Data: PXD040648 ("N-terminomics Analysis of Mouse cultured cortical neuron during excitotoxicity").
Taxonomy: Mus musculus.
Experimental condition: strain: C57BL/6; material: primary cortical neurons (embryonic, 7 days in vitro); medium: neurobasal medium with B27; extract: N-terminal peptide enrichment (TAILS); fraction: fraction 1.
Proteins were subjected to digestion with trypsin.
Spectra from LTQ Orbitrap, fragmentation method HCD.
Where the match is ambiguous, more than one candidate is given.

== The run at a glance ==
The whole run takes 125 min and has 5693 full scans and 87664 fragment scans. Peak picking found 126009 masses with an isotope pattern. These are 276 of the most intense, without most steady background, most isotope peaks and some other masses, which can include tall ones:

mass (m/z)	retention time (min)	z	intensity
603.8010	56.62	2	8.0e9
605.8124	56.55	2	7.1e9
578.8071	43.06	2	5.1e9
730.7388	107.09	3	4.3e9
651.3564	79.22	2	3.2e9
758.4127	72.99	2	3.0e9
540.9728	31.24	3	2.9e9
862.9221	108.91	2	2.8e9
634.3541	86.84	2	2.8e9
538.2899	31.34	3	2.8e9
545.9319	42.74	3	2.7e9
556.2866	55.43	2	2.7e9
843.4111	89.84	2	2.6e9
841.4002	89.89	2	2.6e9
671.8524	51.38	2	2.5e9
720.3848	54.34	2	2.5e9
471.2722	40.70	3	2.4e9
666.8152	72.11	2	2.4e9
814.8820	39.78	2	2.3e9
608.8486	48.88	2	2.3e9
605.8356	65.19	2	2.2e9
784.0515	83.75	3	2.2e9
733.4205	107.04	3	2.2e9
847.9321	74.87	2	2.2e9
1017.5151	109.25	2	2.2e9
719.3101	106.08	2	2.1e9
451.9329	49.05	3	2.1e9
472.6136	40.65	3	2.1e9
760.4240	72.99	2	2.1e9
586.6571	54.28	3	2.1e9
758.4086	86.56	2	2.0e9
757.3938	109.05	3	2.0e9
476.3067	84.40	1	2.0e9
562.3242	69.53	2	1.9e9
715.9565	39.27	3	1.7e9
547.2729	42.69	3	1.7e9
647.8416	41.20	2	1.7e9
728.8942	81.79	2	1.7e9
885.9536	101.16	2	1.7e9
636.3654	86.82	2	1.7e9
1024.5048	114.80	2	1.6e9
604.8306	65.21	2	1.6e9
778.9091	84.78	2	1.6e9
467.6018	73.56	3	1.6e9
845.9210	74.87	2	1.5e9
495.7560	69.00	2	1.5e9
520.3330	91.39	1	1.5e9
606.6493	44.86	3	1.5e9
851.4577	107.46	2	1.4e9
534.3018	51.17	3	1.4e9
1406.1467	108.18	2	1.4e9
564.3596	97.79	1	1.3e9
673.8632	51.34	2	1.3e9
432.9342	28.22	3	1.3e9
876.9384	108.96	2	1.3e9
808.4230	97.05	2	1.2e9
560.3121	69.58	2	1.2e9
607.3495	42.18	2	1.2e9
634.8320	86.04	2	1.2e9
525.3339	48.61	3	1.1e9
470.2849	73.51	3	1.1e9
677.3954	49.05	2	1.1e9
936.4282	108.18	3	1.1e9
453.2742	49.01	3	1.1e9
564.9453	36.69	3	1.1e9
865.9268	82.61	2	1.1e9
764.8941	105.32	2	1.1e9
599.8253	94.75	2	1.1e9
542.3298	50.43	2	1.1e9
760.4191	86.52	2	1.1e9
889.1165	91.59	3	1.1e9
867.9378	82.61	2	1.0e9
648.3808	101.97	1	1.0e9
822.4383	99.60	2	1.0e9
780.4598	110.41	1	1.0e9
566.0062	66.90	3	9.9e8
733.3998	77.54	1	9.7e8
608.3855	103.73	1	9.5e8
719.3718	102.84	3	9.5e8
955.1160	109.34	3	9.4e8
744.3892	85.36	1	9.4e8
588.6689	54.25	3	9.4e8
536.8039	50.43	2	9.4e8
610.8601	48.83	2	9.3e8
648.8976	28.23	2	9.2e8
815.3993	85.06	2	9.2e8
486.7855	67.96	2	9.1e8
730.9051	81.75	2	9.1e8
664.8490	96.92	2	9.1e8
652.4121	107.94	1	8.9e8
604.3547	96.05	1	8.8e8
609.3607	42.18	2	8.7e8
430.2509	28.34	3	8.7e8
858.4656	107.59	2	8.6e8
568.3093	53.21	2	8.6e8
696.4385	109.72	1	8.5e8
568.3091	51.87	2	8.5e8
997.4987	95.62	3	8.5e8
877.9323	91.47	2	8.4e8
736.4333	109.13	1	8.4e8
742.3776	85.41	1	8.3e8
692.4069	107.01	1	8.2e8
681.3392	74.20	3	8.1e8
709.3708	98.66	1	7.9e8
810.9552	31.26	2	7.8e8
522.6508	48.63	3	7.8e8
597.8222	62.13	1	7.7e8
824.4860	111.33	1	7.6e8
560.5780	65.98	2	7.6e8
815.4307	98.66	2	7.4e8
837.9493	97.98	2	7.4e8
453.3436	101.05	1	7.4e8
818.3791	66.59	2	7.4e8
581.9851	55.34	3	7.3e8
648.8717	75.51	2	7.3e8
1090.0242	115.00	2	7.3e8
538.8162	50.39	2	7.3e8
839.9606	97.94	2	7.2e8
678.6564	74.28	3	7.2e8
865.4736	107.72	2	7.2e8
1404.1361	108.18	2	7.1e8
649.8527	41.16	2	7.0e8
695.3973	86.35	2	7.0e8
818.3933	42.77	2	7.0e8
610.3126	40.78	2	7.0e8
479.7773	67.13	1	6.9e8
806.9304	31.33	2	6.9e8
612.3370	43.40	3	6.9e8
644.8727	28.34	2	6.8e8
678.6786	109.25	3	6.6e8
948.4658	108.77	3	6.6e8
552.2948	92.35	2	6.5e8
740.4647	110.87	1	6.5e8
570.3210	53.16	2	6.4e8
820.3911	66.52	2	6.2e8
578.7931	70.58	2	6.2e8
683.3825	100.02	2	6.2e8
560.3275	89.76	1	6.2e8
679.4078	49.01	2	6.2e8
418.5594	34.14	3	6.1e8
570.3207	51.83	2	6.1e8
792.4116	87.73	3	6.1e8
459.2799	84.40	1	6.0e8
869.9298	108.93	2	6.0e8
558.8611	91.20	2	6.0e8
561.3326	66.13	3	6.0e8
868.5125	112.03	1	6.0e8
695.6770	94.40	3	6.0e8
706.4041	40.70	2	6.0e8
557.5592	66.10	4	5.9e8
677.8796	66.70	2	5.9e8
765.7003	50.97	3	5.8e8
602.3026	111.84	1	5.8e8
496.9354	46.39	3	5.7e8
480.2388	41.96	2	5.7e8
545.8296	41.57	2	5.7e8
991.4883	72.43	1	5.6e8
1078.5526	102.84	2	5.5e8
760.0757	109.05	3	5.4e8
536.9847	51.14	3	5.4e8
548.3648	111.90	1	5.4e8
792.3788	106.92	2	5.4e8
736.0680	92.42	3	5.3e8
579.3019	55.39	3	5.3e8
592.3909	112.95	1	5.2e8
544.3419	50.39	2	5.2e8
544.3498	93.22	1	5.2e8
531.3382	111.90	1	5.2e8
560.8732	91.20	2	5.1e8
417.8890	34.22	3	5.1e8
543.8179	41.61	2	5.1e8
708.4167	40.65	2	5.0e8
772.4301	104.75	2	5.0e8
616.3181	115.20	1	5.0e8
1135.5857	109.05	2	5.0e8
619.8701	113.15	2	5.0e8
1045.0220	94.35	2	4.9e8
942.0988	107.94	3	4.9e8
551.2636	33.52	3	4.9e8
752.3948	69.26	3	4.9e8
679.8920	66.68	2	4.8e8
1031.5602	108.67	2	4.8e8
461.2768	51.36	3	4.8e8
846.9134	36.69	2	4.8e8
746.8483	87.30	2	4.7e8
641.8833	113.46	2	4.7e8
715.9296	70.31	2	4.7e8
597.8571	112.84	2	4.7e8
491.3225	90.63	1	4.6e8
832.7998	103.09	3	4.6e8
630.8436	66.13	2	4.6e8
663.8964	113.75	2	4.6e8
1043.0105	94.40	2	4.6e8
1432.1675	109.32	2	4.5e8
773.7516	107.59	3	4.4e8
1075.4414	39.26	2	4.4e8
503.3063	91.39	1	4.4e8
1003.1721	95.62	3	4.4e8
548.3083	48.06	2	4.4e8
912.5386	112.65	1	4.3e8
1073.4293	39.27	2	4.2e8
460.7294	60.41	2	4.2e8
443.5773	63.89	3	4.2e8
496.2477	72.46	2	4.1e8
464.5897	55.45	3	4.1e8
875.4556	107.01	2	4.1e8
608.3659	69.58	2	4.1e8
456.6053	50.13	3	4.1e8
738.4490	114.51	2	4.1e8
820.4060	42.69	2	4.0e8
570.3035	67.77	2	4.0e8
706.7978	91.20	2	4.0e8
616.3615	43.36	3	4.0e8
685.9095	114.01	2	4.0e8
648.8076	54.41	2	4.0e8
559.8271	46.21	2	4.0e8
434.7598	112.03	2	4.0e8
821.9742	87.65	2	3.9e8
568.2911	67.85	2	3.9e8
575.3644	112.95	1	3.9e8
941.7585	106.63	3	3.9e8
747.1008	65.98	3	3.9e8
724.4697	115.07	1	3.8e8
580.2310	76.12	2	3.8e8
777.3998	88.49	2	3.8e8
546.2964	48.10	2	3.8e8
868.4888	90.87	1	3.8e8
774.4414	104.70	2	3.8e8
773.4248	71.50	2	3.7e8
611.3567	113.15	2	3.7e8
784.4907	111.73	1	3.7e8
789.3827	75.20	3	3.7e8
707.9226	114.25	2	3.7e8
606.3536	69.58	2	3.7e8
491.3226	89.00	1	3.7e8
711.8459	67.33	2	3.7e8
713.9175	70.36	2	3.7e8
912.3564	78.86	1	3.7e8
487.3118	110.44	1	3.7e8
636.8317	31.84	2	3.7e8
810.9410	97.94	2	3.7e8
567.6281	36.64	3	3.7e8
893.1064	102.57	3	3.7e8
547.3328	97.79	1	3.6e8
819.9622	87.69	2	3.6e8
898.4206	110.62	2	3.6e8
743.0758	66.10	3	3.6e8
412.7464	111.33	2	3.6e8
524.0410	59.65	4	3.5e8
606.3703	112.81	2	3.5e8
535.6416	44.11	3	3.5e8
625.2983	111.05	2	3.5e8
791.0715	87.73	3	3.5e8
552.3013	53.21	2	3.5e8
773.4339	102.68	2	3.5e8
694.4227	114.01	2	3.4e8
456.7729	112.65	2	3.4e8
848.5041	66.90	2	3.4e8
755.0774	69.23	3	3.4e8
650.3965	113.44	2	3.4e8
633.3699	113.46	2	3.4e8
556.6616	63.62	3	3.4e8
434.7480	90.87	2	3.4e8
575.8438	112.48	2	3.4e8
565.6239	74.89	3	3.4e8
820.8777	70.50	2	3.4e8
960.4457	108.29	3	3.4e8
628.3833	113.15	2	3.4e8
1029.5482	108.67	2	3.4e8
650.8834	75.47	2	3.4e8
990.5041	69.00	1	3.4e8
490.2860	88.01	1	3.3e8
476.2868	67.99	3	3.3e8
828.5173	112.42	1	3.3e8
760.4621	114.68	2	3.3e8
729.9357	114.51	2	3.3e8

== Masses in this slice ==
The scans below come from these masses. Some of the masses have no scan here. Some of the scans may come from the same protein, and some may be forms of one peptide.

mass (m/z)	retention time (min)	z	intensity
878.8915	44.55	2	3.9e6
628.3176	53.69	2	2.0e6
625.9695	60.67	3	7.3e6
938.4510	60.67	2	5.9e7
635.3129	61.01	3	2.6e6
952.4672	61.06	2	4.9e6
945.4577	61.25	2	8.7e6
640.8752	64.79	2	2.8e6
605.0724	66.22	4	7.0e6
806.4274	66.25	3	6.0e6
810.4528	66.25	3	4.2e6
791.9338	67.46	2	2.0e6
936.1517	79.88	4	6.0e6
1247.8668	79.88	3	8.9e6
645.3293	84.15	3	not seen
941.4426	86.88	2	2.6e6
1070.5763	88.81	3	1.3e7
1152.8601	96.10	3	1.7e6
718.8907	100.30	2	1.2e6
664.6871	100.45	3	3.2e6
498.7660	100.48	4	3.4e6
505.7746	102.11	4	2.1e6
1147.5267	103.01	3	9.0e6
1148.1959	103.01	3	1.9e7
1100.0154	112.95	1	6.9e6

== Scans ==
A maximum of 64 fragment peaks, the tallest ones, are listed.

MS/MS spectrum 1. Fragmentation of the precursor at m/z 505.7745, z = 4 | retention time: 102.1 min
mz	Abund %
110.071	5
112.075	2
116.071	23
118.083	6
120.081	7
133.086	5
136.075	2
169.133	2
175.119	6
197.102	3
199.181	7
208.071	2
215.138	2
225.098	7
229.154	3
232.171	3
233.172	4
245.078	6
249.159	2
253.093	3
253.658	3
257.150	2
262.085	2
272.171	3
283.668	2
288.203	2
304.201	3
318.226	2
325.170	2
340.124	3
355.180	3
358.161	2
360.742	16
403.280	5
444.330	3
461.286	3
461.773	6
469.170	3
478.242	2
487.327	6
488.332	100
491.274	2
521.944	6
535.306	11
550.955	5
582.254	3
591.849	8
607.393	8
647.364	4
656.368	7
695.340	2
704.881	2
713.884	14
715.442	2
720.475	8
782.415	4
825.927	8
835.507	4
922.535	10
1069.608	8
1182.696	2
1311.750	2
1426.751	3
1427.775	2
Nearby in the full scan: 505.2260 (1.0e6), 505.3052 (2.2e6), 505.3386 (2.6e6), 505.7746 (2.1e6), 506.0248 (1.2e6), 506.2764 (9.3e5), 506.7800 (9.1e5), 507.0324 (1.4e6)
Fragment assignments: 110.071 immonium H, 116.071 a1, 120.081 immonium F, 136.075 immonium Y, 175.119 y1, 197.102 int(SH-CO), 225.098 int(SH), 229.154 a2, 245.078 int(DE), 253.093 int(HD), 257.150 b2, 288.203 y2, 304.201 y4 2+, 340.124 int(SHD), 355.180 b6 2+, 358.161 int(DEL), 360.742 y5 2+, 444.330 y3, 461.773 y7 2+, 469.170 int(SHDE), 521.944 y12 3+, 535.306 y8 2+, 550.955 y13 3+, 591.849 y9 2+, 607.393 y4, 647.364 y10-H2O 2+, 656.368 y10 2+, 704.881 y11-H2O 2+, 713.884 y11 2+, 720.475 y5, 782.415 y12 2+, 825.927 y13 2+, 835.507 y6, 922.535 y7, 1069.608 y8, 1182.696 y9, 1426.751 y11
Rank 1: (me2)-DLISHDELFSDIYK(me2)IR
How sure: 90%
Alternatives: none
From: Translationally-controlled tumor protein (Tpt1, P63028)

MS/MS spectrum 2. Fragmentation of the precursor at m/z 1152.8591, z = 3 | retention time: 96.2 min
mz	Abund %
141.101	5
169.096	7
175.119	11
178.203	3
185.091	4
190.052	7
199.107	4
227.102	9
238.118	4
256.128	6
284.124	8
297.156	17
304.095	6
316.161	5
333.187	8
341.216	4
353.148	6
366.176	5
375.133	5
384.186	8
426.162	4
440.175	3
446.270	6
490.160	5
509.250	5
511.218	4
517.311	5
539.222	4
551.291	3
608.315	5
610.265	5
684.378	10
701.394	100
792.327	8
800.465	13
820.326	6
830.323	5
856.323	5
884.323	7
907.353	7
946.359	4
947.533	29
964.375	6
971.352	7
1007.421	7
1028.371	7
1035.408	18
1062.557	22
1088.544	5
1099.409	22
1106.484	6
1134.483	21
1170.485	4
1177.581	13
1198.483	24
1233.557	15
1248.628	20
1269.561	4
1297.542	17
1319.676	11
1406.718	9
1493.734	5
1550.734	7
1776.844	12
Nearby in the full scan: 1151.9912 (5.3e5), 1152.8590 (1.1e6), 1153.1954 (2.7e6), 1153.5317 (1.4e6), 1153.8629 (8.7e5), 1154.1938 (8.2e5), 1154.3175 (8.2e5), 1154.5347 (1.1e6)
Fragment assignments: 141.101 int(PA-CO), 169.096 int(PA), 175.119 y1, 185.091 int(SP), 190.052 b1, 199.107 int(PE-CO), 227.102 int(PE), 238.118 int(PSA-H2O), 256.128 int(PSA), 284.124 int(PEG), 297.156 int(PAQ), 304.095 b2, 316.161 y3-NH3, 333.187 y3, 375.133 b3, 384.186 int(PAQS), 426.162 b4-CH4SO, 446.270 y4, 490.160 b4, 517.311 y5, 684.378 y7-NH3, 701.394 y7, 800.465 y8, 820.326 b8-CH4SO, 856.323 a8, 884.323 b8, 907.353 b9-CH4SO, 947.533 y9, 964.375 b10-CH4SO, 971.352 b9, 1028.371 b10, 1035.408 b11-CH4SO, 1062.557 y10, 1099.409 b11, 1134.483 b12-CH4SO, 1170.485 a12, 1177.581 y11, 1198.483 b12, 1233.557 b13-CH4SO, 1248.628 y12, 1269.561 a13, 1297.542 b13, 1319.676 y13, 1493.734 y15, 1550.734 y16, 1776.844 y18
Rank 1: (ac)-M(ox)NADAEGHSGAVVPAQSPEGSSAADDFVPSALGTR
How sure: 99%
Alternatives: none
From: EEF1A lysine methyltransferase 2 (Eef1akmt2, Q9D853)

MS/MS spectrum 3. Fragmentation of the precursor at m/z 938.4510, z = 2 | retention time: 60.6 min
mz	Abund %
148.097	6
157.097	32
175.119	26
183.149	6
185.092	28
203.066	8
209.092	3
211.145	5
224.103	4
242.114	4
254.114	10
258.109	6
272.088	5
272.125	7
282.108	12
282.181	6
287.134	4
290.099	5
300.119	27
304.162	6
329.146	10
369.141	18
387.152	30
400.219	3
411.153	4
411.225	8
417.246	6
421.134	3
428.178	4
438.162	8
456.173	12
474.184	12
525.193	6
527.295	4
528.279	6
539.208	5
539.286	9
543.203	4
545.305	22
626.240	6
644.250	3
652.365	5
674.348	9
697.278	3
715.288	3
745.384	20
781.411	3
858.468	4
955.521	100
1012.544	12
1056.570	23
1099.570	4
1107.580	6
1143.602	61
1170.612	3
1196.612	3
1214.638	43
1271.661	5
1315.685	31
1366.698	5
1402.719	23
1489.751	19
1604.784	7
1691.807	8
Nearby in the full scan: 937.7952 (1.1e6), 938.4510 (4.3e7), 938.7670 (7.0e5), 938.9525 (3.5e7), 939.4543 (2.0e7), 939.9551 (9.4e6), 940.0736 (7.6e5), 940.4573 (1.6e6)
Fragment assignments: 157.097 a2, 175.119 y1, 183.149 int(PI-CO), 185.092 b2, 203.066 int(SD), 211.145 int(PI), 254.114 b3-H2O, 258.109 int(EQ), 272.088 int(SDS-H2O), 272.125 b3, 282.108 int(PSD-H2O), 282.181 int(PIA), 287.134 y2-NH3, 290.099 int(SDS), 300.119 int(PSD), 304.162 y2, 329.146 int(AEQ), 369.141 b4-H2O, 387.152 b4, 400.219 y3-NH3, 411.225 int(PIAE), 417.246 y3, 456.173 b5-H2O, 474.184 b5, 527.295 y4-H2O, 528.279 y4-NH3, 539.286 int(PIAEQ), 543.203 b6-H2O, 545.305 y4, 644.250 b7-H2O, 652.365 int(PIAEQI), 674.348 y5, 715.288 b8-H2O, 745.384 y6, 858.468 y7, 955.521 y8, 1056.570 y9, 1143.602 y10, 1214.638 y11, 1315.685 y12, 1402.719 y13, 1489.751 y14, 1604.784 y15, 1691.807 y16
Rank 1: SPSDSSTASTPIAEQIER
How sure: 99%
Alternatives: none
From: Drebrin (Dbn1, Q9QXS6)

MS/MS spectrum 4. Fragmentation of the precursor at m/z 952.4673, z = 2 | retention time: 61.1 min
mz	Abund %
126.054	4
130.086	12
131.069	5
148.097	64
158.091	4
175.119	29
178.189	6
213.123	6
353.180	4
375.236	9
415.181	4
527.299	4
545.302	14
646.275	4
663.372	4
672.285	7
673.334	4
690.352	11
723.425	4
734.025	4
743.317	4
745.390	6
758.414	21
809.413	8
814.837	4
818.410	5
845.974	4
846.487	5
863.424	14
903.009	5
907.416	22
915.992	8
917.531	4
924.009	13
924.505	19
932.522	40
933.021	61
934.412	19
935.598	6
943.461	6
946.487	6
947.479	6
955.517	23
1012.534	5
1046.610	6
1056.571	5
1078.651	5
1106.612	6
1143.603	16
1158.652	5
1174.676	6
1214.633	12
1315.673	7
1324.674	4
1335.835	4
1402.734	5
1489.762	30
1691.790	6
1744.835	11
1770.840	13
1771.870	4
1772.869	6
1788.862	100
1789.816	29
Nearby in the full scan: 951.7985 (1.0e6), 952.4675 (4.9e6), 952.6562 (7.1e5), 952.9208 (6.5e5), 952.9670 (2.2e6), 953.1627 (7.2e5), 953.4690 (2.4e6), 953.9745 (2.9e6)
Compared with scan 3, this peptide measures about 28.03 Da heavier. Recurring here: that scan's y8, y9, y10, y11, y12, y13, y14 and y16. Moved by the same mass: scan 3's b2 to 213.123, b4 to 415.181.
Fragment assignments: 158.091 y1-NH3, 175.119 y1, 213.123 b2, 415.181 b4, 527.299 y4-H2O, 545.302 y4, 672.285 b7-H2O, 743.317 b8-H2O, 745.390 y6, 943.461 parent-H2O 2+, 955.517 y8, 1056.571 y9, 1143.603 y10, 1214.633 y11, 1315.673 y12, 1402.734 y13, 1489.762 y14, 1691.790 y16, 1770.840 y17-H2O, 1788.862 y17
Rank 1: (me2)-SPSDSSTASTPIAEQIER
How sure: 90%
Alternatives: none
From: Drebrin (Dbn1, Q9QXS6)

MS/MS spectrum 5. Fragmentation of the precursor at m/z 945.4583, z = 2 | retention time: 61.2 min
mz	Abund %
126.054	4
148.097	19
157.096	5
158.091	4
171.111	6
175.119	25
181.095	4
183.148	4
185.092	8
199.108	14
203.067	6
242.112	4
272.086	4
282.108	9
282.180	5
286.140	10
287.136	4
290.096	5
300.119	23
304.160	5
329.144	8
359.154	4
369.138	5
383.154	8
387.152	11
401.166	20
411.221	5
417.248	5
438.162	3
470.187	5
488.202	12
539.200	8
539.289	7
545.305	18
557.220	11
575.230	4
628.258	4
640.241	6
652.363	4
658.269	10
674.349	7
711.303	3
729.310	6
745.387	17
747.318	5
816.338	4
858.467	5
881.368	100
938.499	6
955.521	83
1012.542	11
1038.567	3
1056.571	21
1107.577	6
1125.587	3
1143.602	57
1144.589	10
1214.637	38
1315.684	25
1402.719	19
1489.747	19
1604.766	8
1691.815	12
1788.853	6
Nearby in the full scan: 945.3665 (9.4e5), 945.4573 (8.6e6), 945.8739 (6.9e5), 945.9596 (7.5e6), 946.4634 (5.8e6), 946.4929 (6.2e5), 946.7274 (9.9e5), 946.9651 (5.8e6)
Fragment assignments: none
Rank 1: none found

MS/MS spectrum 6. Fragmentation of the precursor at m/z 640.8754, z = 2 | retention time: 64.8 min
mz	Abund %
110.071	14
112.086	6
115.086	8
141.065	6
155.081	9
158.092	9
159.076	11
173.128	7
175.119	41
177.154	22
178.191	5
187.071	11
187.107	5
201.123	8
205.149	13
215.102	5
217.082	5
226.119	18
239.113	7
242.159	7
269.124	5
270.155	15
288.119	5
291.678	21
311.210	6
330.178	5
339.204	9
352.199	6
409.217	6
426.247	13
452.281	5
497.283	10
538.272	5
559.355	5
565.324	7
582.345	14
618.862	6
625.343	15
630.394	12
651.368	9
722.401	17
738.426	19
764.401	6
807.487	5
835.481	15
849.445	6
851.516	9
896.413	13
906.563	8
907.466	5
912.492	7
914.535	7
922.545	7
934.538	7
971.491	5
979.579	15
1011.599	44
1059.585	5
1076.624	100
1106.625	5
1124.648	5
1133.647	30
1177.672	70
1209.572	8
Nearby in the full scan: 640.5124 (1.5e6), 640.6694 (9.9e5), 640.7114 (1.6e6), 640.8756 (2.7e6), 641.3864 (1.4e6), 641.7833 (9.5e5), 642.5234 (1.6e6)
Fragment assignments: 112.086 immonium R-NH3, 158.092 y1-NH3, 175.119 y1, 242.159 a2, 269.124 int(PGN), 270.155 b2, 330.178 y3-NH3, 538.272 b5, 559.355 y5, 630.394 y6, 651.368 b6, 722.401 b7, 807.487 a8, 835.481 b8, 914.535 y9, 934.538 b9, 1011.599 y10, 1106.625 b11
Rank 1: (ac)-ARPGNIALVTAR
How sure: 99%
Alternatives: none
From: Coiled-coil domain-containing protein 137 (Ccdc137, Q8R0K4)

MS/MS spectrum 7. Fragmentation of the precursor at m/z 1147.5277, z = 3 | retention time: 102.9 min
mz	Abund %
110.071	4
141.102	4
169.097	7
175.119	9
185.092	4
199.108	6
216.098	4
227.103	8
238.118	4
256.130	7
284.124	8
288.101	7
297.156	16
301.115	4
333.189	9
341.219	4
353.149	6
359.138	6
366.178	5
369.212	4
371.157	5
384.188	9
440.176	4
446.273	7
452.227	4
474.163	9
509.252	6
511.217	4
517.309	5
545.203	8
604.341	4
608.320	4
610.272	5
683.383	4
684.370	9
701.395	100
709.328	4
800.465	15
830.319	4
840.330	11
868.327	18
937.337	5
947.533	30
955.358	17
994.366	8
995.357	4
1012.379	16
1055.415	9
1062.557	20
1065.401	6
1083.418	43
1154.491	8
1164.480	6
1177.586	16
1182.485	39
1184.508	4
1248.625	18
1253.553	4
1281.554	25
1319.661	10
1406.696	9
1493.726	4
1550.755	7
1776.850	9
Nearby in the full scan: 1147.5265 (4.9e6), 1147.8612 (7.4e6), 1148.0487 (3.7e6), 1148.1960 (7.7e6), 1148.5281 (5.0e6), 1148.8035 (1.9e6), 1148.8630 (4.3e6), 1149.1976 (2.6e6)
Relative to scan 2, this peptide measures about 15.99 Da lighter. Recurring here: scan 2's y9, y10, y11, y12, y13, y15, y16 and y18. Shifted by that mass: that scan's b2 to 288.101, b3 to 359.138, b4 to 474.163, b8 to 868.327, b9 to 955.358.
Fragment assignments: 110.071 immonium H, 141.102 int(PA-CO), 169.097 int(PA), 175.119 y1, 185.092 int(SP), 199.108 int(PE-CO), 216.098 int(QS), 227.103 int(PE), 238.118 int(PSA-H2O), 256.130 int(PSA), 284.124 int(PEG), 288.101 b2, 297.156 int(PAQ), 301.115 int(NAD), 333.189 y3, 359.138 b3, 369.212 int(PSAL), 371.157 int(SPEG), 384.188 int(PAQS), 446.273 y4, 474.163 b4, 517.309 y5, 545.203 b5, 604.341 y6, 683.383 y7-H2O, 684.370 y7-NH3, 701.395 y7, 800.465 y8, 840.330 a8, 868.327 b8, 947.533 y9, 955.358 b9, 994.366 b10-H2O, 995.357 b10-NH3, 1012.379 b10, 1062.557 y10, 1065.401 b11-H2O, 1083.418 b11, 1154.491 a12, 1164.480 b12-H2O, 1177.586 y11, 1182.485 b12, 1248.625 y12, 1253.553 a13, 1281.554 b13, 1319.661 y13, 1406.696 y14, 1493.726 y15, 1550.755 y16, 1776.850 y18
Rank 1: (ac)-MNADAEGHSGAVVPAQSPEGSSAADDFVPSALGTR
How sure: 99%
Alternatives: none
From: EEF1A lysine methyltransferase 2 (Eef1akmt2, Q9D853)

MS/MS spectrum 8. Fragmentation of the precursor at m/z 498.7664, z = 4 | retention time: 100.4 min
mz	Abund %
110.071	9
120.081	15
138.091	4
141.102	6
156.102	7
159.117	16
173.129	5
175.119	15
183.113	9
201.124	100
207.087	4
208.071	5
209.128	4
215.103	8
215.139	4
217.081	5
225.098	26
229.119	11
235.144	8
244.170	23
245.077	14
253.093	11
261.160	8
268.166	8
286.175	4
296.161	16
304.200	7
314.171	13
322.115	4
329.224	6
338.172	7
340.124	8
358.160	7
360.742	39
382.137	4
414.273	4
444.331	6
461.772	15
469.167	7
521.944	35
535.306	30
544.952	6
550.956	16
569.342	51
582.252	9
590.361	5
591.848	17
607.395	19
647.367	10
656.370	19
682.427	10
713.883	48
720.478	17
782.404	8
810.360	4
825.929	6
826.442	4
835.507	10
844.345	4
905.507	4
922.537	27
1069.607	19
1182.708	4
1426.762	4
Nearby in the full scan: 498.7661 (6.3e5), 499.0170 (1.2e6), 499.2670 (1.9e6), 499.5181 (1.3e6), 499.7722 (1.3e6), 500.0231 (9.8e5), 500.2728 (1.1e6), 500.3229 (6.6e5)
Compared with scan 1, this peptide measures about 28.03 Da lighter. Shared peaks include that scan's y8 2+, y9 2+, y10 2+, y11, y11 2+, y12 3+, y13 2+ and y13 3+. Shifted by that mass: that scan's b2 to 229.119.
Fragment assignments: 110.071 immonium H, 120.081 immonium F, 175.119 y1, 201.124 a2, 207.087 int(SH-H2O), 217.081 int(DE-CO), 225.098 int(SH), 229.119 b2, 245.077 int(DE), 253.093 int(HD), 261.160 int(LF), 304.200 y4 2+, 322.115 int(SHD-H2O), 340.124 int(SHD), 358.160 int(DEL), 360.742 y5 2+, 382.137 int(HDE), 444.331 y3, 461.772 y7 2+, 469.167 int(SHDE), 521.944 y12 3+, 535.306 y8 2+, 550.956 y13 3+, 590.361 y4-NH3, 591.848 y9 2+, 607.395 y4, 647.367 y10-H2O 2+, 656.370 y10 2+, 713.883 y11 2+, 720.478 y5, 810.360 b7, 825.929 y13 2+, 835.507 y6, 905.507 y7-NH3, 922.537 y7, 1069.607 y8, 1426.762 y11
Rank 1: DLISHDELFSDIYK(me2)IR
How sure: 90%
Alternatives: none
From: Translationally-controlled tumor protein (Tpt1, P63028)

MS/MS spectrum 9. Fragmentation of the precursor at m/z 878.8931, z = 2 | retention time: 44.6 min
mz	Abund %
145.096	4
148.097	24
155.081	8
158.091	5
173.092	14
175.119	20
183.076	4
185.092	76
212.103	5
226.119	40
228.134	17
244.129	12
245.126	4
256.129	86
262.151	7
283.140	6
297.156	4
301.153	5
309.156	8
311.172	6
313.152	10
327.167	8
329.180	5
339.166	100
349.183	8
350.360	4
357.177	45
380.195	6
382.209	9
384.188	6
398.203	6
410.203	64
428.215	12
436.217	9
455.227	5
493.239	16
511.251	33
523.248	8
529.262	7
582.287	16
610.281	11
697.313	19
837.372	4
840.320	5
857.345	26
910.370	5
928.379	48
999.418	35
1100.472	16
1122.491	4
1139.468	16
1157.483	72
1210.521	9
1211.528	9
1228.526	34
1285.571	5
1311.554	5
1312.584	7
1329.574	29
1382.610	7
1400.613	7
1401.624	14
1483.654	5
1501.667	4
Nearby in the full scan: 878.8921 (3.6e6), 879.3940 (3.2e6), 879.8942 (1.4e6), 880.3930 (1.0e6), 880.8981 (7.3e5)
Fragment assignments: 145.096 int(AT-CO), 155.081 int(AT-H2O), 158.091 y1-NH3, 173.092 int(AT), 175.119 y1, 185.092 b2, 226.119 int(AAT-H2O), 228.134 a3, 244.129 int(AAT), 245.126 y2-NH3, 256.129 b3, 262.151 y2, 301.153 int(ATAG), 329.180 a4, 339.166 b4-H2O, 349.183 y3, 357.177 b4, 410.203 b5-H2O, 428.215 b5, 436.217 y4, 511.251 b6-H2O, 523.248 y5, 529.262 b6, 582.287 b7-H2O, 610.281 y6, 697.313 y7, 840.320 y8-NH3, 857.345 y8, 910.370 y9-H2O, 928.379 y9, 999.418 y10, 1100.472 y11, 1139.468 y12-H2O, 1157.483 y12, 1210.521 y13-H2O, 1211.528 y13-H2O iso1, 1228.526 y13, 1311.554 y14-H2O, 1329.574 y14, 1382.610 y15-H2O, 1400.613 y15, 1483.654 y16-H2O, 1501.667 y16
Rank 1: (ac)-AAATATAGTAAC(cam)SSSSSSR
How sure: 99%
Alternatives: none
From: CDK5 and ABL1 enzyme substrate 1 (Cables1, Q9ESJ1)

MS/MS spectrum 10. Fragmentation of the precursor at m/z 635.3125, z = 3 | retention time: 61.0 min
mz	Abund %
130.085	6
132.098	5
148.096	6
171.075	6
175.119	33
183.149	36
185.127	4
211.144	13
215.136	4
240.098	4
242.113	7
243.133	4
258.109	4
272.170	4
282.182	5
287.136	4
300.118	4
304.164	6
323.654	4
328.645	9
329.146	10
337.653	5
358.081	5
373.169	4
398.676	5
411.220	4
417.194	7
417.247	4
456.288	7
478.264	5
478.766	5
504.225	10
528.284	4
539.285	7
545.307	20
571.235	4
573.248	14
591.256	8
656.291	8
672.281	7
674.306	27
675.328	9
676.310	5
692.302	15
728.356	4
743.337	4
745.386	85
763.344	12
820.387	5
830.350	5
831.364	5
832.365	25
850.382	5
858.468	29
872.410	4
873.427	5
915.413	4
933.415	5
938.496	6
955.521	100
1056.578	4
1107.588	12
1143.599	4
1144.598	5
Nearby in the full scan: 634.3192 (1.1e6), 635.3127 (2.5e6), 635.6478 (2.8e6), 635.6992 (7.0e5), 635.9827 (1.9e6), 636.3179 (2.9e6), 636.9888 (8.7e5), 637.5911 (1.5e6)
The same neutral mass as scan 4, in a different charge state and at about the same time. Shared peaks include scan 4's y1, y4, y6, y8, y9 and y10.
Fragment assignments: 175.119 y1, 183.149 int(PI-CO), 185.127 a2, 211.144 int(PI), 240.098 int(EQ-H2O), 243.133 int(IE), 258.109 int(EQ), 282.182 int(PIA), 287.136 y2-NH3, 300.118 int(PSD), 304.164 y2, 329.146 int(AEQ), 417.247 y3, 478.264 y8 2+, 478.766 y8 2+ iso1, 528.284 y4-NH3, 539.285 int(PIAEQ), 545.307 y4, 571.235 b6-H2O, 672.281 b7-H2O, 728.356 y6-NH3, 745.386 y6, 830.350 b9-H2O, 858.468 y7, 938.496 y8-NH3, 955.521 y8, 1056.578 y9, 1143.599 y10, 1144.598 y10 iso1
Rank 1: (me2)-SPSDSSTASTPIAEQIER
How sure: 90%
Alternatives: none
From: Drebrin (Dbn1, Q9QXS6)

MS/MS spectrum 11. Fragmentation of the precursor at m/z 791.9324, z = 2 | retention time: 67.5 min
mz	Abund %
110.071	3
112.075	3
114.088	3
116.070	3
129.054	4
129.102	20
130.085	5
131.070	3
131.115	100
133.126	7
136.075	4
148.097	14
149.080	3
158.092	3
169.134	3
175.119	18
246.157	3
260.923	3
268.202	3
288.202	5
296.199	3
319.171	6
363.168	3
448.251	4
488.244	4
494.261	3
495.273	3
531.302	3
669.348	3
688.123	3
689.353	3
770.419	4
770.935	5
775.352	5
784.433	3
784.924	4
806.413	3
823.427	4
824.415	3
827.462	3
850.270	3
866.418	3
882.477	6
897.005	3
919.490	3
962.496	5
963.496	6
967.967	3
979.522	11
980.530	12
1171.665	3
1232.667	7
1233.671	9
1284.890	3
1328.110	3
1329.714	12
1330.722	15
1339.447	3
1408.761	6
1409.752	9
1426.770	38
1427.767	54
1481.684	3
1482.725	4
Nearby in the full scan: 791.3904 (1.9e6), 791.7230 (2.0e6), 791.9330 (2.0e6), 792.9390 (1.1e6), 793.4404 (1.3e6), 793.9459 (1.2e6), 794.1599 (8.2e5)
Fragment assignments: 129.102 a1, 158.092 y1-NH3, 175.119 y1, 488.244 y4, 882.477 y8, 962.496 y9-NH3, 963.496 y9-NH3 iso1, 979.522 y9, 980.530 y9 iso1, 1232.667 y12, 1233.671 y12 iso1, 1329.714 y13, 1330.722 y13 iso1, 1408.761 b14, 1409.752 y14-NH3, 1426.770 y14, 1427.767 y14 iso1
Rank 1: (me2)-QPPGPVPPPSLPSER
How sure: 90%
Alternatives: none
From: ARF GTPase-activating protein GIT1 (Git1, Q68FF6)

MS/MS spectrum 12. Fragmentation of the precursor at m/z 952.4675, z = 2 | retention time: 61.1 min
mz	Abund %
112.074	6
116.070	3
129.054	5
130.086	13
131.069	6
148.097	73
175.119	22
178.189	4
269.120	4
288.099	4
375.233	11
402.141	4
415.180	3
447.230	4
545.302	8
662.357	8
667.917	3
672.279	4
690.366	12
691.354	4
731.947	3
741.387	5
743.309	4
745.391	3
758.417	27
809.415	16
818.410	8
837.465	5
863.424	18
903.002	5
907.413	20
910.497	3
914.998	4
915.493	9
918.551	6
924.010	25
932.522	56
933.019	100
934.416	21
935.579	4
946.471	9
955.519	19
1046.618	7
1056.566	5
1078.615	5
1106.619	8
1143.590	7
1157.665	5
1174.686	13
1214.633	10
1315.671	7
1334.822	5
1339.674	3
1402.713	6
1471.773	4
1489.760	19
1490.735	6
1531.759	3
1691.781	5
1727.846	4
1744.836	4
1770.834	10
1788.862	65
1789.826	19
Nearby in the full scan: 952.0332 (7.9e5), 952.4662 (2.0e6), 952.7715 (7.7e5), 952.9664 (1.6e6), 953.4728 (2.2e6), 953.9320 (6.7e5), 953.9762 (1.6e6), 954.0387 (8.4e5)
Same precursor as scan 4 and at about the same time. Shared peaks include that scan's y9, y10, y11, y12, y13, y14, y16 and y17.
Fragment assignments: 116.070 b1, 175.119 y1, 415.180 b4, 545.302 y4, 672.279 b7-H2O, 743.309 b8-H2O, 745.391 y6, 955.519 y8, 1056.566 y9, 1143.590 y10, 1214.633 y11, 1315.671 y12, 1402.713 y13, 1489.760 y14, 1691.781 y16, 1770.834 y17-H2O, 1788.862 y17
Rank 1: (me2)-SPSDSSTASTPIAEQIER
How sure: 90%
Alternatives: none
From: Drebrin (Dbn1, Q9QXS6)

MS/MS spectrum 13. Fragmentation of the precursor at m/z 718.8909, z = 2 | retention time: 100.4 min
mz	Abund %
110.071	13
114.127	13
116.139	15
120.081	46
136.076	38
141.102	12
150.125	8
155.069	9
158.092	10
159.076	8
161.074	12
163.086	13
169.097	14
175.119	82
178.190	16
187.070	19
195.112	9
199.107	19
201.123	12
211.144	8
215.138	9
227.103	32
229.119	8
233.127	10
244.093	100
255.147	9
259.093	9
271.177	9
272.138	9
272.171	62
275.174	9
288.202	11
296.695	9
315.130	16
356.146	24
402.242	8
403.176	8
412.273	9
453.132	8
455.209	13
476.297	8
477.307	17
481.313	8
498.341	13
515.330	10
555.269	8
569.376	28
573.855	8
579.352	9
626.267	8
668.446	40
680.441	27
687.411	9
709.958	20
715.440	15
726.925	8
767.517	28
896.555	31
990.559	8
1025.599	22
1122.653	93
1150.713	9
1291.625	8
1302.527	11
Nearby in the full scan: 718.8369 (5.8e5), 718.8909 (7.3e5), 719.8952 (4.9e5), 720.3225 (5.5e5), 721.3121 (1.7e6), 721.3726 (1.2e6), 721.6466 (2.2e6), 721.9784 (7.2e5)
Fragment assignments: none
Rank 1: unidentified

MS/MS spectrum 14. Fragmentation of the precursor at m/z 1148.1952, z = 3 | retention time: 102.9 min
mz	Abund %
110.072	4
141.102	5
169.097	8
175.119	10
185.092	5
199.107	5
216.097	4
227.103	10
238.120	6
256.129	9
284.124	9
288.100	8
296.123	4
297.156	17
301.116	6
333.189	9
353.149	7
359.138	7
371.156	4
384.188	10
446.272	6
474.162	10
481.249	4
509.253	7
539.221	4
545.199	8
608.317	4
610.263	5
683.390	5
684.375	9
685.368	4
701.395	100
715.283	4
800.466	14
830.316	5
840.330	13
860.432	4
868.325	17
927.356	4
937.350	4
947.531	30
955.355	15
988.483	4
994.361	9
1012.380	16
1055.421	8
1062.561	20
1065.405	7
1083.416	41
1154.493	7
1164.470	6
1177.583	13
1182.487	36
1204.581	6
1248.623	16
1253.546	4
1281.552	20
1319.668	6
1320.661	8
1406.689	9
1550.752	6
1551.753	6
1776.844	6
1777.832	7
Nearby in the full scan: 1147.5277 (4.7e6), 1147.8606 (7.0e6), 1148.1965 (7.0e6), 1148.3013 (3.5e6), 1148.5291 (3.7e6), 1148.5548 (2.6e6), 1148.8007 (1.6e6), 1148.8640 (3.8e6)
Fragment assignments: none
Rank 1: none found

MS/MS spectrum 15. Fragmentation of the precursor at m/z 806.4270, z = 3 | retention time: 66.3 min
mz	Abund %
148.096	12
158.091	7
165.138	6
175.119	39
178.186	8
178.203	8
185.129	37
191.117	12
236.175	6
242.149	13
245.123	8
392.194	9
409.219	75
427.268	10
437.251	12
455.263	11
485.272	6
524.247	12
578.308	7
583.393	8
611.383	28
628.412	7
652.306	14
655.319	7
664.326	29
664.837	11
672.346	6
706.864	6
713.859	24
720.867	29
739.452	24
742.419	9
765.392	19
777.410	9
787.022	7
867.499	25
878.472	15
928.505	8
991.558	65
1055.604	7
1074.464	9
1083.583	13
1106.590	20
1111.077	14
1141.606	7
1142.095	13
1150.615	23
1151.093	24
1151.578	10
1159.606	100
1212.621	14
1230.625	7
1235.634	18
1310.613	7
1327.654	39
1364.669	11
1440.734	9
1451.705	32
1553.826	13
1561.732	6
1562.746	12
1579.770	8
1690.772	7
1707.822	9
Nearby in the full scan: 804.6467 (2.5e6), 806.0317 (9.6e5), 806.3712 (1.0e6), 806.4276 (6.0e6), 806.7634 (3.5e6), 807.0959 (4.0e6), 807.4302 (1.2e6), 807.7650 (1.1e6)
Fragment assignments: 158.091 y1-NH3, 175.119 y1, 242.149 int(LQ), 245.123 y2-NH3, 392.194 y3-NH3, 409.219 y3, 455.263 int(PK(me2)GGS), 524.247 y4, 652.306 y5, 713.859 b13 2+, 765.392 y6, 878.472 y7, 991.558 y8, 1106.590 y9, 1111.077 y19 2+, 1151.093 y20-NH3 2+, 1159.606 y20 2+, 1235.634 y10, 1364.669 y11, 1451.705 y12, 1562.746 y13-NH3, 1579.770 y13, 1707.822 y14
Rank 1: (me2)-APK(me2)GGSK(me2)QQSEEDLLLQDFSR
How sure: 90%
Alternatives: none
From: Translocon-associated protein subunit gamma (Ssr3, Q9DCF9)

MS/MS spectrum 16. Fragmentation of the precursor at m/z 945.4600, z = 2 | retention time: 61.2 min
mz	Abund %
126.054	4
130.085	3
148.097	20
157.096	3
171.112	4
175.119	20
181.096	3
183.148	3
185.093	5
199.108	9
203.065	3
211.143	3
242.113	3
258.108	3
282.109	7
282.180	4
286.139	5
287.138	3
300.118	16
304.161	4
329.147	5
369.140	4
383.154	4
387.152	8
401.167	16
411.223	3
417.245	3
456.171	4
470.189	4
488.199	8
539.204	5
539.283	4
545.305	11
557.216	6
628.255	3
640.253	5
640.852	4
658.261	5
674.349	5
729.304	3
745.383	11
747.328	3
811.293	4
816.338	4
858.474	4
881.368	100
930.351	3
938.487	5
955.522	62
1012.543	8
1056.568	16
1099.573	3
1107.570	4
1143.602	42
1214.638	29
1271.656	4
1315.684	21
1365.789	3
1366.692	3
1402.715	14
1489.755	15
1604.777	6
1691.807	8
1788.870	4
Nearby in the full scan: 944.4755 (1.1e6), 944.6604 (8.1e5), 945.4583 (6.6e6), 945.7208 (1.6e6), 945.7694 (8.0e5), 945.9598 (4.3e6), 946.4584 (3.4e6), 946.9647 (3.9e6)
Fragment assignments: none
Rank 1: unknown

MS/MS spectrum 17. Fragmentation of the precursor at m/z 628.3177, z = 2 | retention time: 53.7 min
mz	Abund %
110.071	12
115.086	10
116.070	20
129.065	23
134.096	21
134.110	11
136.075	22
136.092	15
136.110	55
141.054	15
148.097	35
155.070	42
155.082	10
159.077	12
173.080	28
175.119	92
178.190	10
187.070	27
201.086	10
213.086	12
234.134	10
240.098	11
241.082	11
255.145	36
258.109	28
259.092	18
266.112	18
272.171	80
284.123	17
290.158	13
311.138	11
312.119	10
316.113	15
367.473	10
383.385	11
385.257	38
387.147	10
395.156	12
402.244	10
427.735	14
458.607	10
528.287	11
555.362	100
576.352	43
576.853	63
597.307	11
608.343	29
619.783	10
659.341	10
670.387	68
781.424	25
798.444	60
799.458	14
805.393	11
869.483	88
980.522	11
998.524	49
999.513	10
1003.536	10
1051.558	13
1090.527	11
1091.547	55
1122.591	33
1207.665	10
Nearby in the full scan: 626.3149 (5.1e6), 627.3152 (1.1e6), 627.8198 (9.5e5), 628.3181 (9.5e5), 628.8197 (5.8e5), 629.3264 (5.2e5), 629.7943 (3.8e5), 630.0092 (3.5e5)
Fragment assignments: 129.065 b2, 159.077 int(GE-CO), 175.119 y1, 187.070 int(GE), 201.086 int(EA), 240.098 b3-H2O, 241.082 int(EE-H2O), 255.145 y2-NH3, 258.109 b3, 259.092 int(EE), 272.171 y2, 316.113 int(GEE), 385.257 y3, 387.147 b4, 555.362 y5, 670.387 y6, 781.424 y7-NH3, 798.444 y7, 869.483 y8, 980.522 y9-H2O, 998.524 y9
Rank 1: AGEEAQDGLLPR
How sure: 99%
Alternatives: none
From: non-specific serine/threonine protein kinase (Lmtk3, A0A3B2WCD2)

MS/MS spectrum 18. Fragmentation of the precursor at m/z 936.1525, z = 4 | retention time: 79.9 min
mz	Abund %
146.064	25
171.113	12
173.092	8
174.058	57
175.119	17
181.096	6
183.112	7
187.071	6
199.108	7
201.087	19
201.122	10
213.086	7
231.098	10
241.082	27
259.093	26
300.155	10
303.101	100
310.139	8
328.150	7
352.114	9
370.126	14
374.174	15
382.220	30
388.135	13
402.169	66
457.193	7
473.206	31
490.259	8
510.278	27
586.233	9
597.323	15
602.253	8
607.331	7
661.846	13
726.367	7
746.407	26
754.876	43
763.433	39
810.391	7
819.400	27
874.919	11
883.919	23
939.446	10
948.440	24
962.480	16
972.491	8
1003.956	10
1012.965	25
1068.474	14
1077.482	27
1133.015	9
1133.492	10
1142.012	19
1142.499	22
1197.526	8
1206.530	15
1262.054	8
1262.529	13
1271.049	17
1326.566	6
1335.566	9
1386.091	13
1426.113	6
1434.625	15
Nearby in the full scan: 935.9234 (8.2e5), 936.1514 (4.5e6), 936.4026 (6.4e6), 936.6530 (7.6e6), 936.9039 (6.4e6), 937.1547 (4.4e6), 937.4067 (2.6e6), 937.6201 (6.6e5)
Fragment assignments: 146.064 a1, 171.113 int(VA), 173.092 int(AE-CO), 174.058 b1, 175.119 y1, 181.096 int(PT-H2O), 183.112 int(IS-H2O), 187.071 int(EG), 199.108 int(PT), 201.087 int(AE), 201.122 int(IS), 213.086 int(TE-H2O), 231.098 int(TE), 241.082 int(EE-H2O), 259.093 int(EE), 300.155 int(EVA), 303.101 b2, 310.139 int(PTE-H2O), 328.150 int(PTE), 370.126 int(EEE-H2O), 374.174 a3, 382.220 y6 2+, 388.135 int(EEE), 402.169 b3, 457.193 int(PTEE), 473.206 b4, 490.259 y8 2+, 510.278 y4, 586.233 int(PTEEE), 597.323 y10 2+, 602.253 b5, 661.846 y11 2+, 726.367 y12 2+, 746.407 y6-NH3, 754.876 y13 2+, 763.433 y6, 810.391 y14-H2O 2+, 819.400 y14 2+, 874.919 y15-H2O 2+, 883.919 y15 2+, 948.440 y16 2+, 962.480 y8-NH3, 1003.956 y17-H2O 2+, 1012.965 y17 2+, 1068.474 y18-H2O 2+, 1077.482 y18 2+, 1133.492 y19-NH3 2+, 1142.012 y19 2+, 1197.526 y20-H2O 2+, 1206.530 y20 2+, 1262.054 y21-H2O 2+, 1262.529 y21-NH3 2+, 1271.049 y21 2+, 1326.566 y22-H2O 2+, 1335.566 y22 2+, 1386.091 y23 2+, 1426.113 y24-NH3 2+, 1434.625 y24 2+
Rank 1: (ac)-MEVAEANSPTEEEEEEEEEGEETISEPRPHTR
How sure: 99%
Alternatives: none
From: BRISC and BRCA1-A complex member 1 (Babam1, Q3UI43)

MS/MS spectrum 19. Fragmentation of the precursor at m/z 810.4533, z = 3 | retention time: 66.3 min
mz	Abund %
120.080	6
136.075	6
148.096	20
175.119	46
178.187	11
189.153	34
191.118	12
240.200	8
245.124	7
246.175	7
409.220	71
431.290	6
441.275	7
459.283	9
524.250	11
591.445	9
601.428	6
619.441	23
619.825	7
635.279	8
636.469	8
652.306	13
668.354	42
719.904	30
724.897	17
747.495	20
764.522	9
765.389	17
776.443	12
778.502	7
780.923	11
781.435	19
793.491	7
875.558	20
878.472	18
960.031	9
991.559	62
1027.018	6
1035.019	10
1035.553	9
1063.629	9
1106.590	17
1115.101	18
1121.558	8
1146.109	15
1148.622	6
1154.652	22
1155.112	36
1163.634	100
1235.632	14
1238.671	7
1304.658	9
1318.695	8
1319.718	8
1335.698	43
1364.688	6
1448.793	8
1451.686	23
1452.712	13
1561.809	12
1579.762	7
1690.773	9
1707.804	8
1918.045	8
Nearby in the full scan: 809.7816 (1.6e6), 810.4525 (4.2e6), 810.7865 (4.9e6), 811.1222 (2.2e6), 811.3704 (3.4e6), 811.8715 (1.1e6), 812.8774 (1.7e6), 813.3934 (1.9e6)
Against scan 15, the neutral mass is about 12.08 Da heavier. The peaks in common include scan 15's y7, y8, y9, y10, y11, y12, y13 and y14. Moved by the same mass, divided by the ion's charge: scan 15's b13 2+ to 719.904.
Fragment assignments: 120.080 immonium F, 175.119 y1, 245.124 y2-NH3, 409.220 y3, 459.283 int(PK(me2+4)GGS), 524.250 y4, 619.441 int(PK(me2+4)GGSK(me2+4)), 635.279 y5-NH3, 652.306 y5, 719.904 b13 2+, 765.389 y6, 776.443 b14 2+, 878.472 y7, 991.559 y8, 1035.019 y18 2+, 1106.590 y9, 1115.101 y19 2+, 1155.112 y20-NH3 2+, 1163.634 y20 2+, 1235.632 y10, 1364.688 y11, 1451.686 y12, 1579.762 y13, 1690.773 y14-NH3, 1707.804 y14
Rank 1: (me2+4)-APK(me2+4)GGSK(me2+4)QQSEEDLLLQDFSR
How sure: 90%
Alternatives: none
From: Translocon-associated protein subunit gamma (Ssr3, Q9DCF9)

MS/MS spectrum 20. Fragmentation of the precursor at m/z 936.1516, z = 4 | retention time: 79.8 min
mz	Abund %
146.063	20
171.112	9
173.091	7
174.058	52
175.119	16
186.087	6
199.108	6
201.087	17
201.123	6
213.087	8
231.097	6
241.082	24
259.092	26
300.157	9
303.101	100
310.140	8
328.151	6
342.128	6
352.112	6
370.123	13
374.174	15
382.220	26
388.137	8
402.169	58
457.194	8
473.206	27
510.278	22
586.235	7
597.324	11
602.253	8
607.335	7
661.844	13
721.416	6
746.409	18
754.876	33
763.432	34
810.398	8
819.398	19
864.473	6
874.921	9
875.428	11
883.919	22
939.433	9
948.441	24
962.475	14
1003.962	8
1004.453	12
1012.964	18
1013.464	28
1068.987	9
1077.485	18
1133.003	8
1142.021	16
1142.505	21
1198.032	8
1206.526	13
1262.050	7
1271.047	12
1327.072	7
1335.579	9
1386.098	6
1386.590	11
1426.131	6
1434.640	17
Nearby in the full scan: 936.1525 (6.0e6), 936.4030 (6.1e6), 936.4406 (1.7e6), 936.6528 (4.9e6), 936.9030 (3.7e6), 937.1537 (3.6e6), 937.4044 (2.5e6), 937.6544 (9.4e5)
The same precursor as scan 18 and at about the same time. The peaks in common include scan 18's y15 2+, y16 2+, y17 2+, y18 2+, y20 2+, y21 2+, y22 2+ and y23 2+.
Fragment assignments: 146.063 a1, 171.112 int(VA), 173.091 int(AE-CO), 174.058 b1, 175.119 y1, 186.087 int(AN), 199.108 int(PT), 201.087 int(AE), 201.123 int(IS), 213.087 int(TE-H2O), 231.097 int(TE), 241.082 int(EE-H2O), 259.092 int(EE), 300.157 int(EVA), 303.101 b2, 310.140 int(PTE-H2O), 328.151 int(PTE), 370.123 int(EEE-H2O), 374.174 a3, 382.220 y6 2+, 388.137 int(EEE), 402.169 b3, 457.194 int(PTEE), 473.206 b4, 510.278 y4, 586.235 int(PTEEE), 597.324 y10 2+, 602.253 b5, 661.844 y11 2+, 746.409 y6-NH3, 754.876 y13 2+, 763.432 y6, 810.398 y14-H2O 2+, 819.398 y14 2+, 874.921 y15-H2O 2+, 875.428 y15-H2O 2+ iso1, 883.919 y15 2+, 939.433 y16-H2O 2+, 948.441 y16 2+, 962.475 y8-NH3, 1003.962 y17-H2O 2+, 1004.453 y17-NH3 2+, 1012.964 y17 2+, 1013.464 y17 2+ iso1, 1077.485 y18 2+, 1133.003 y19-H2O 2+, 1206.526 y20 2+, 1262.050 y21-H2O 2+, 1271.047 y21 2+, 1335.579 y22 2+, 1386.098 y23 2+, 1386.590 y23 2+ iso1
Rank 1: (ac)-MEVAEANSPTEEEEEEEEEGEETISEPRPHTR
How sure: 99%
Alternatives: none
From: BRISC and BRCA1-A complex member 1 (Babam1, Q3UI43)

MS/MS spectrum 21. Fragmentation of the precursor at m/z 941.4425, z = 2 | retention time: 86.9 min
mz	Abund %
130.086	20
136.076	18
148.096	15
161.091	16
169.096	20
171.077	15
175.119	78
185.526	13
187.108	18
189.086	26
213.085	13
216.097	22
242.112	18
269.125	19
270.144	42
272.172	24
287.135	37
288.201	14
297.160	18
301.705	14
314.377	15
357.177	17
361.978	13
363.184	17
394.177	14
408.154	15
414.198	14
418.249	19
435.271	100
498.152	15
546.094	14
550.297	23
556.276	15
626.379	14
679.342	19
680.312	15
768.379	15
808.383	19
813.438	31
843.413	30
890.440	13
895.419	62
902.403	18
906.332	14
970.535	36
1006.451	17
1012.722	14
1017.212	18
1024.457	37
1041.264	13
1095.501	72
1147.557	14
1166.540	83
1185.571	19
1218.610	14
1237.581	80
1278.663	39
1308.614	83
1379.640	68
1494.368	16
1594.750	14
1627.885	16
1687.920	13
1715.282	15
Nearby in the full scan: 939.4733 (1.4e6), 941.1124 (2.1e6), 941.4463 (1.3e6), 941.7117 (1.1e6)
Fragment assignments: 161.091 a2, 169.096 int(SV-H2O), 171.077 b2-H2O, 175.119 y1, 187.108 int(SV), 189.086 b2, 216.097 int(SQ), 269.125 int(SQA-H2O), 270.144 b3-H2O, 287.135 int(SQA), 288.201 y2, 357.177 b4-H2O, 418.249 y3-NH3, 435.271 y3, 550.297 y4, 556.276 b6-H2O, 679.342 y5, 808.383 y6, 895.419 y7, 1006.451 y8-H2O, 1024.457 y8, 1095.501 y9, 1166.540 y10, 1237.581 y11, 1308.614 y12, 1379.640 y13, 1594.750 y15
Rank 1: TSVSQAAAAAESEEDFLR
How sure: 99%
Alternatives: none
From: Tubulin polyglutamylase complex subunit 1 (Tpgs1, Q99MS8)

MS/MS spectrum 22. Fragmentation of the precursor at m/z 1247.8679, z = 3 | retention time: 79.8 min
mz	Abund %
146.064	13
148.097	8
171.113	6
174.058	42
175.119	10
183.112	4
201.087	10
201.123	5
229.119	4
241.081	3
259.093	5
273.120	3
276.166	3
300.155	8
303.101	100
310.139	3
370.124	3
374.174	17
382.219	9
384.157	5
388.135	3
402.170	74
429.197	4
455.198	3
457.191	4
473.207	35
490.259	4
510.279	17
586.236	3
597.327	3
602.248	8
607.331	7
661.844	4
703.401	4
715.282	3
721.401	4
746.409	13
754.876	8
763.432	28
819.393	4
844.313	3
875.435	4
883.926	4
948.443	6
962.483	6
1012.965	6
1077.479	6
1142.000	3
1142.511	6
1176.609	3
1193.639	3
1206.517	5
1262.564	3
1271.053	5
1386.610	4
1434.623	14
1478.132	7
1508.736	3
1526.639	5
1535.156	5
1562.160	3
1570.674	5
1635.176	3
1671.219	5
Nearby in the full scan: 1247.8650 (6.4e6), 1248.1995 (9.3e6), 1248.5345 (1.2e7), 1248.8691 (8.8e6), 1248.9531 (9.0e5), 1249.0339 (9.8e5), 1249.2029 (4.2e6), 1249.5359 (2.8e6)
Same neutral mass as scan 18, at another charge and at about the same time. The peaks in common include that scan's y15 2+, y16 2+, y17 2+, y18 2+, y19 2+, y20 2+, y21 2+ and y24 2+.
Fragment assignments: 146.064 a1, 171.113 int(VA), 174.058 b1, 175.119 y1, 183.112 int(IS-H2O), 201.087 int(AE), 201.123 int(IS), 229.119 int(EV), 241.081 int(EE-H2O), 259.093 int(EE), 273.120 int(ANS), 276.166 y2, 300.155 int(EVA), 303.101 b2, 370.124 int(EEE-H2O), 374.174 a3, 382.219 y6 2+, 384.157 b3-H2O, 388.135 int(EEE), 402.170 b3, 429.197 int(EVAE), 455.198 b4-H2O, 457.191 int(PTEE), 473.207 b4, 490.259 y8 2+, 510.279 y4, 586.236 int(PTEEE), 597.327 y10 2+, 602.248 b5, 661.844 y11 2+, 715.282 int(PTEEEE), 746.409 y6-NH3, 754.876 y13 2+, 763.432 y6, 819.393 y14 2+, 883.926 y15 2+, 948.443 y16 2+, 962.483 y8-NH3, 1012.965 y17 2+, 1077.479 y18 2+, 1142.000 y19 2+, 1142.511 y19 2+ iso1, 1176.609 y10-NH3, 1193.639 y10, 1206.517 y20 2+, 1271.053 y21 2+, 1434.623 y24 2+, 1478.132 y25 2+, 1508.736 y13, 1526.639 y26-NH3 2+, 1535.156 y26 2+, 1562.160 y27-NH3 2+, 1570.674 y27 2+
Rank 1: (ac)-MEVAEANSPTEEEEEEEEEGEETISEPRPHTR
How sure: 99%
Alternatives: none
From: BRISC and BRCA1-A complex member 1 (Babam1, Q3UI43)

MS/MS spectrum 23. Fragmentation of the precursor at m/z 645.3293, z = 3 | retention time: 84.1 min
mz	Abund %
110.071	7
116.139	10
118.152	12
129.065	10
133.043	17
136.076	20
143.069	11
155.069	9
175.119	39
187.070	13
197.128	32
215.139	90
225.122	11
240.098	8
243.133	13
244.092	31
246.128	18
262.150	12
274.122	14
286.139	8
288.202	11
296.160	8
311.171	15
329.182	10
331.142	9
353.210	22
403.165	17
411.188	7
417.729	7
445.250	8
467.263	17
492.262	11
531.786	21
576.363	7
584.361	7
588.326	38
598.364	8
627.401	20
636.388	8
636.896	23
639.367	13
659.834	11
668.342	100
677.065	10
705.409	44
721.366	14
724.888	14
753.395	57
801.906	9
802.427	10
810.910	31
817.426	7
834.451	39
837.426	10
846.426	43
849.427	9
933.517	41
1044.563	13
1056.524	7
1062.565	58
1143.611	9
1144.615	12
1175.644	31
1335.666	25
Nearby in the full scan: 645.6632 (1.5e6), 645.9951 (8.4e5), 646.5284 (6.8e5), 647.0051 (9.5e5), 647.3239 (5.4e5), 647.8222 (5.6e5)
Fragment assignments: 133.043 immonium C(cam), 175.119 y1, 187.070 int(AD), 215.139 a2, 225.122 b2-H2O, 243.133 b2, 244.092 int(ADG), 246.128 int(LC(cam)-CO), 262.150 y2, 274.122 int(LC(cam)), 286.139 int(DGL), 296.160 b3-H2O, 331.142 int(GLC(cam)), 353.210 y6 2+, 403.165 int(C(cam)LE), 411.188 b4-H2O, 417.729 y7 2+, 467.263 y8 2+, 492.262 y4, 531.786 y9 2+, 588.326 y10 2+, 659.834 y11-NH3 2+, 668.342 y11 2+, 705.409 y6, 724.888 y12 2+, 753.395 y13 2+, 801.906 y14-H2O 2+, 810.910 y14 2+, 817.426 y7-NH3, 834.451 y7, 837.426 y15-H2O 2+, 846.426 y15 2+, 933.517 y8, 1044.563 y9-H2O, 1062.565 y9, 1175.644 y10, 1335.666 y11
Rank 1: EIADGLC(cam)LEVEGK(me2)MVSR
How sure: 85%
Alternatives: none
From: Translationally-controlled tumor protein (Tpt1, P63028)

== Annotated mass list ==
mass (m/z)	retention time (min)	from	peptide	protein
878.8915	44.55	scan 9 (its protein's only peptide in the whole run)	(ac)-AAATATAGTAAC(cam)SSSSSSR	Cables1 (rests on one peptide)
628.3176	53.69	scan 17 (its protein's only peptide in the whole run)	AGEEAQDGLLPR	Lmtk3 (rests on one peptide)
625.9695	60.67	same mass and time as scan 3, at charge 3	SPSDSSTASTPIAEQIER	Dbn1
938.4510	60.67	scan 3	SPSDSSTASTPIAEQIER	Dbn1
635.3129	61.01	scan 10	(me2)-SPSDSSTASTPIAEQIER	Dbn1
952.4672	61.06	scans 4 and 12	(me2)-SPSDSSTASTPIAEQIER	Dbn1
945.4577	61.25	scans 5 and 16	unknown	-
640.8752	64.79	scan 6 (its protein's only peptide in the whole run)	(ac)-ARPGNIALVTAR	Ccdc137 (rests on one peptide)
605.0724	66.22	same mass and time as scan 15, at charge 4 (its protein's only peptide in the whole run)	(me2)-APK(me2)GGSK(me2)QQSEEDLLLQDFSR	Ssr3 (rests on one peptide)
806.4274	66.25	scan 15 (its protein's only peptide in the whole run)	(me2)-APK(me2)GGSK(me2)QQSEEDLLLQDFSR	Ssr3 (rests on one peptide)
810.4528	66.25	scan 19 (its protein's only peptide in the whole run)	(me2+4)-APK(me2+4)GGSK(me2+4)QQSEEDLLLQDFSR	Ssr3 (rests on one peptide)
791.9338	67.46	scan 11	(me2)-QPPGPVPPPSLPSER	Git1
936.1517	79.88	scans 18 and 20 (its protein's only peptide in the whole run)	(ac)-MEVAEANSPTEEEEEEEEEGEETISEPRPHTR	Babam1 (rests on one peptide)
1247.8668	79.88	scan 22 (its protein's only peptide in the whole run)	(ac)-MEVAEANSPTEEEEEEEEEGEETISEPRPHTR	Babam1 (rests on one peptide)
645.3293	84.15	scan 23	EIADGLC(cam)LEVEGK(me2)MVSR	Tpt1
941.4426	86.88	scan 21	TSVSQAAAAAESEEDFLR	Tpgs1
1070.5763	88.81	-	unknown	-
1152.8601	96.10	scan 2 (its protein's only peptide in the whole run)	(ac)-M(ox)NADAEGHSGAVVPAQSPEGSSAADDFVPSALGTR	Eef1akmt2 (rests on one peptide)
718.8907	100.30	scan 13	unknown	-
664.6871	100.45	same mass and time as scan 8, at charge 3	DLISHDELFSDIYK(me2)IR	Tpt1
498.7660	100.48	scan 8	DLISHDELFSDIYK(me2)IR	Tpt1
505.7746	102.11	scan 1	(me2)-DLISHDELFSDIYK(me2)IR	Tpt1
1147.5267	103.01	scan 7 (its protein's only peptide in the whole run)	(ac)-MNADAEGHSGAVVPAQSPEGSSAADDFVPSALGTR	Eef1akmt2 (rests on one peptide)
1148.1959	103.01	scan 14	unknown	-
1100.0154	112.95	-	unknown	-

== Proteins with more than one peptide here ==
- Scans 1, 8 and 23: 2 peptides of Translationally-controlled tumor protein (Tpt1, P63028). These scans cover residues 6-38 of its 172 residues.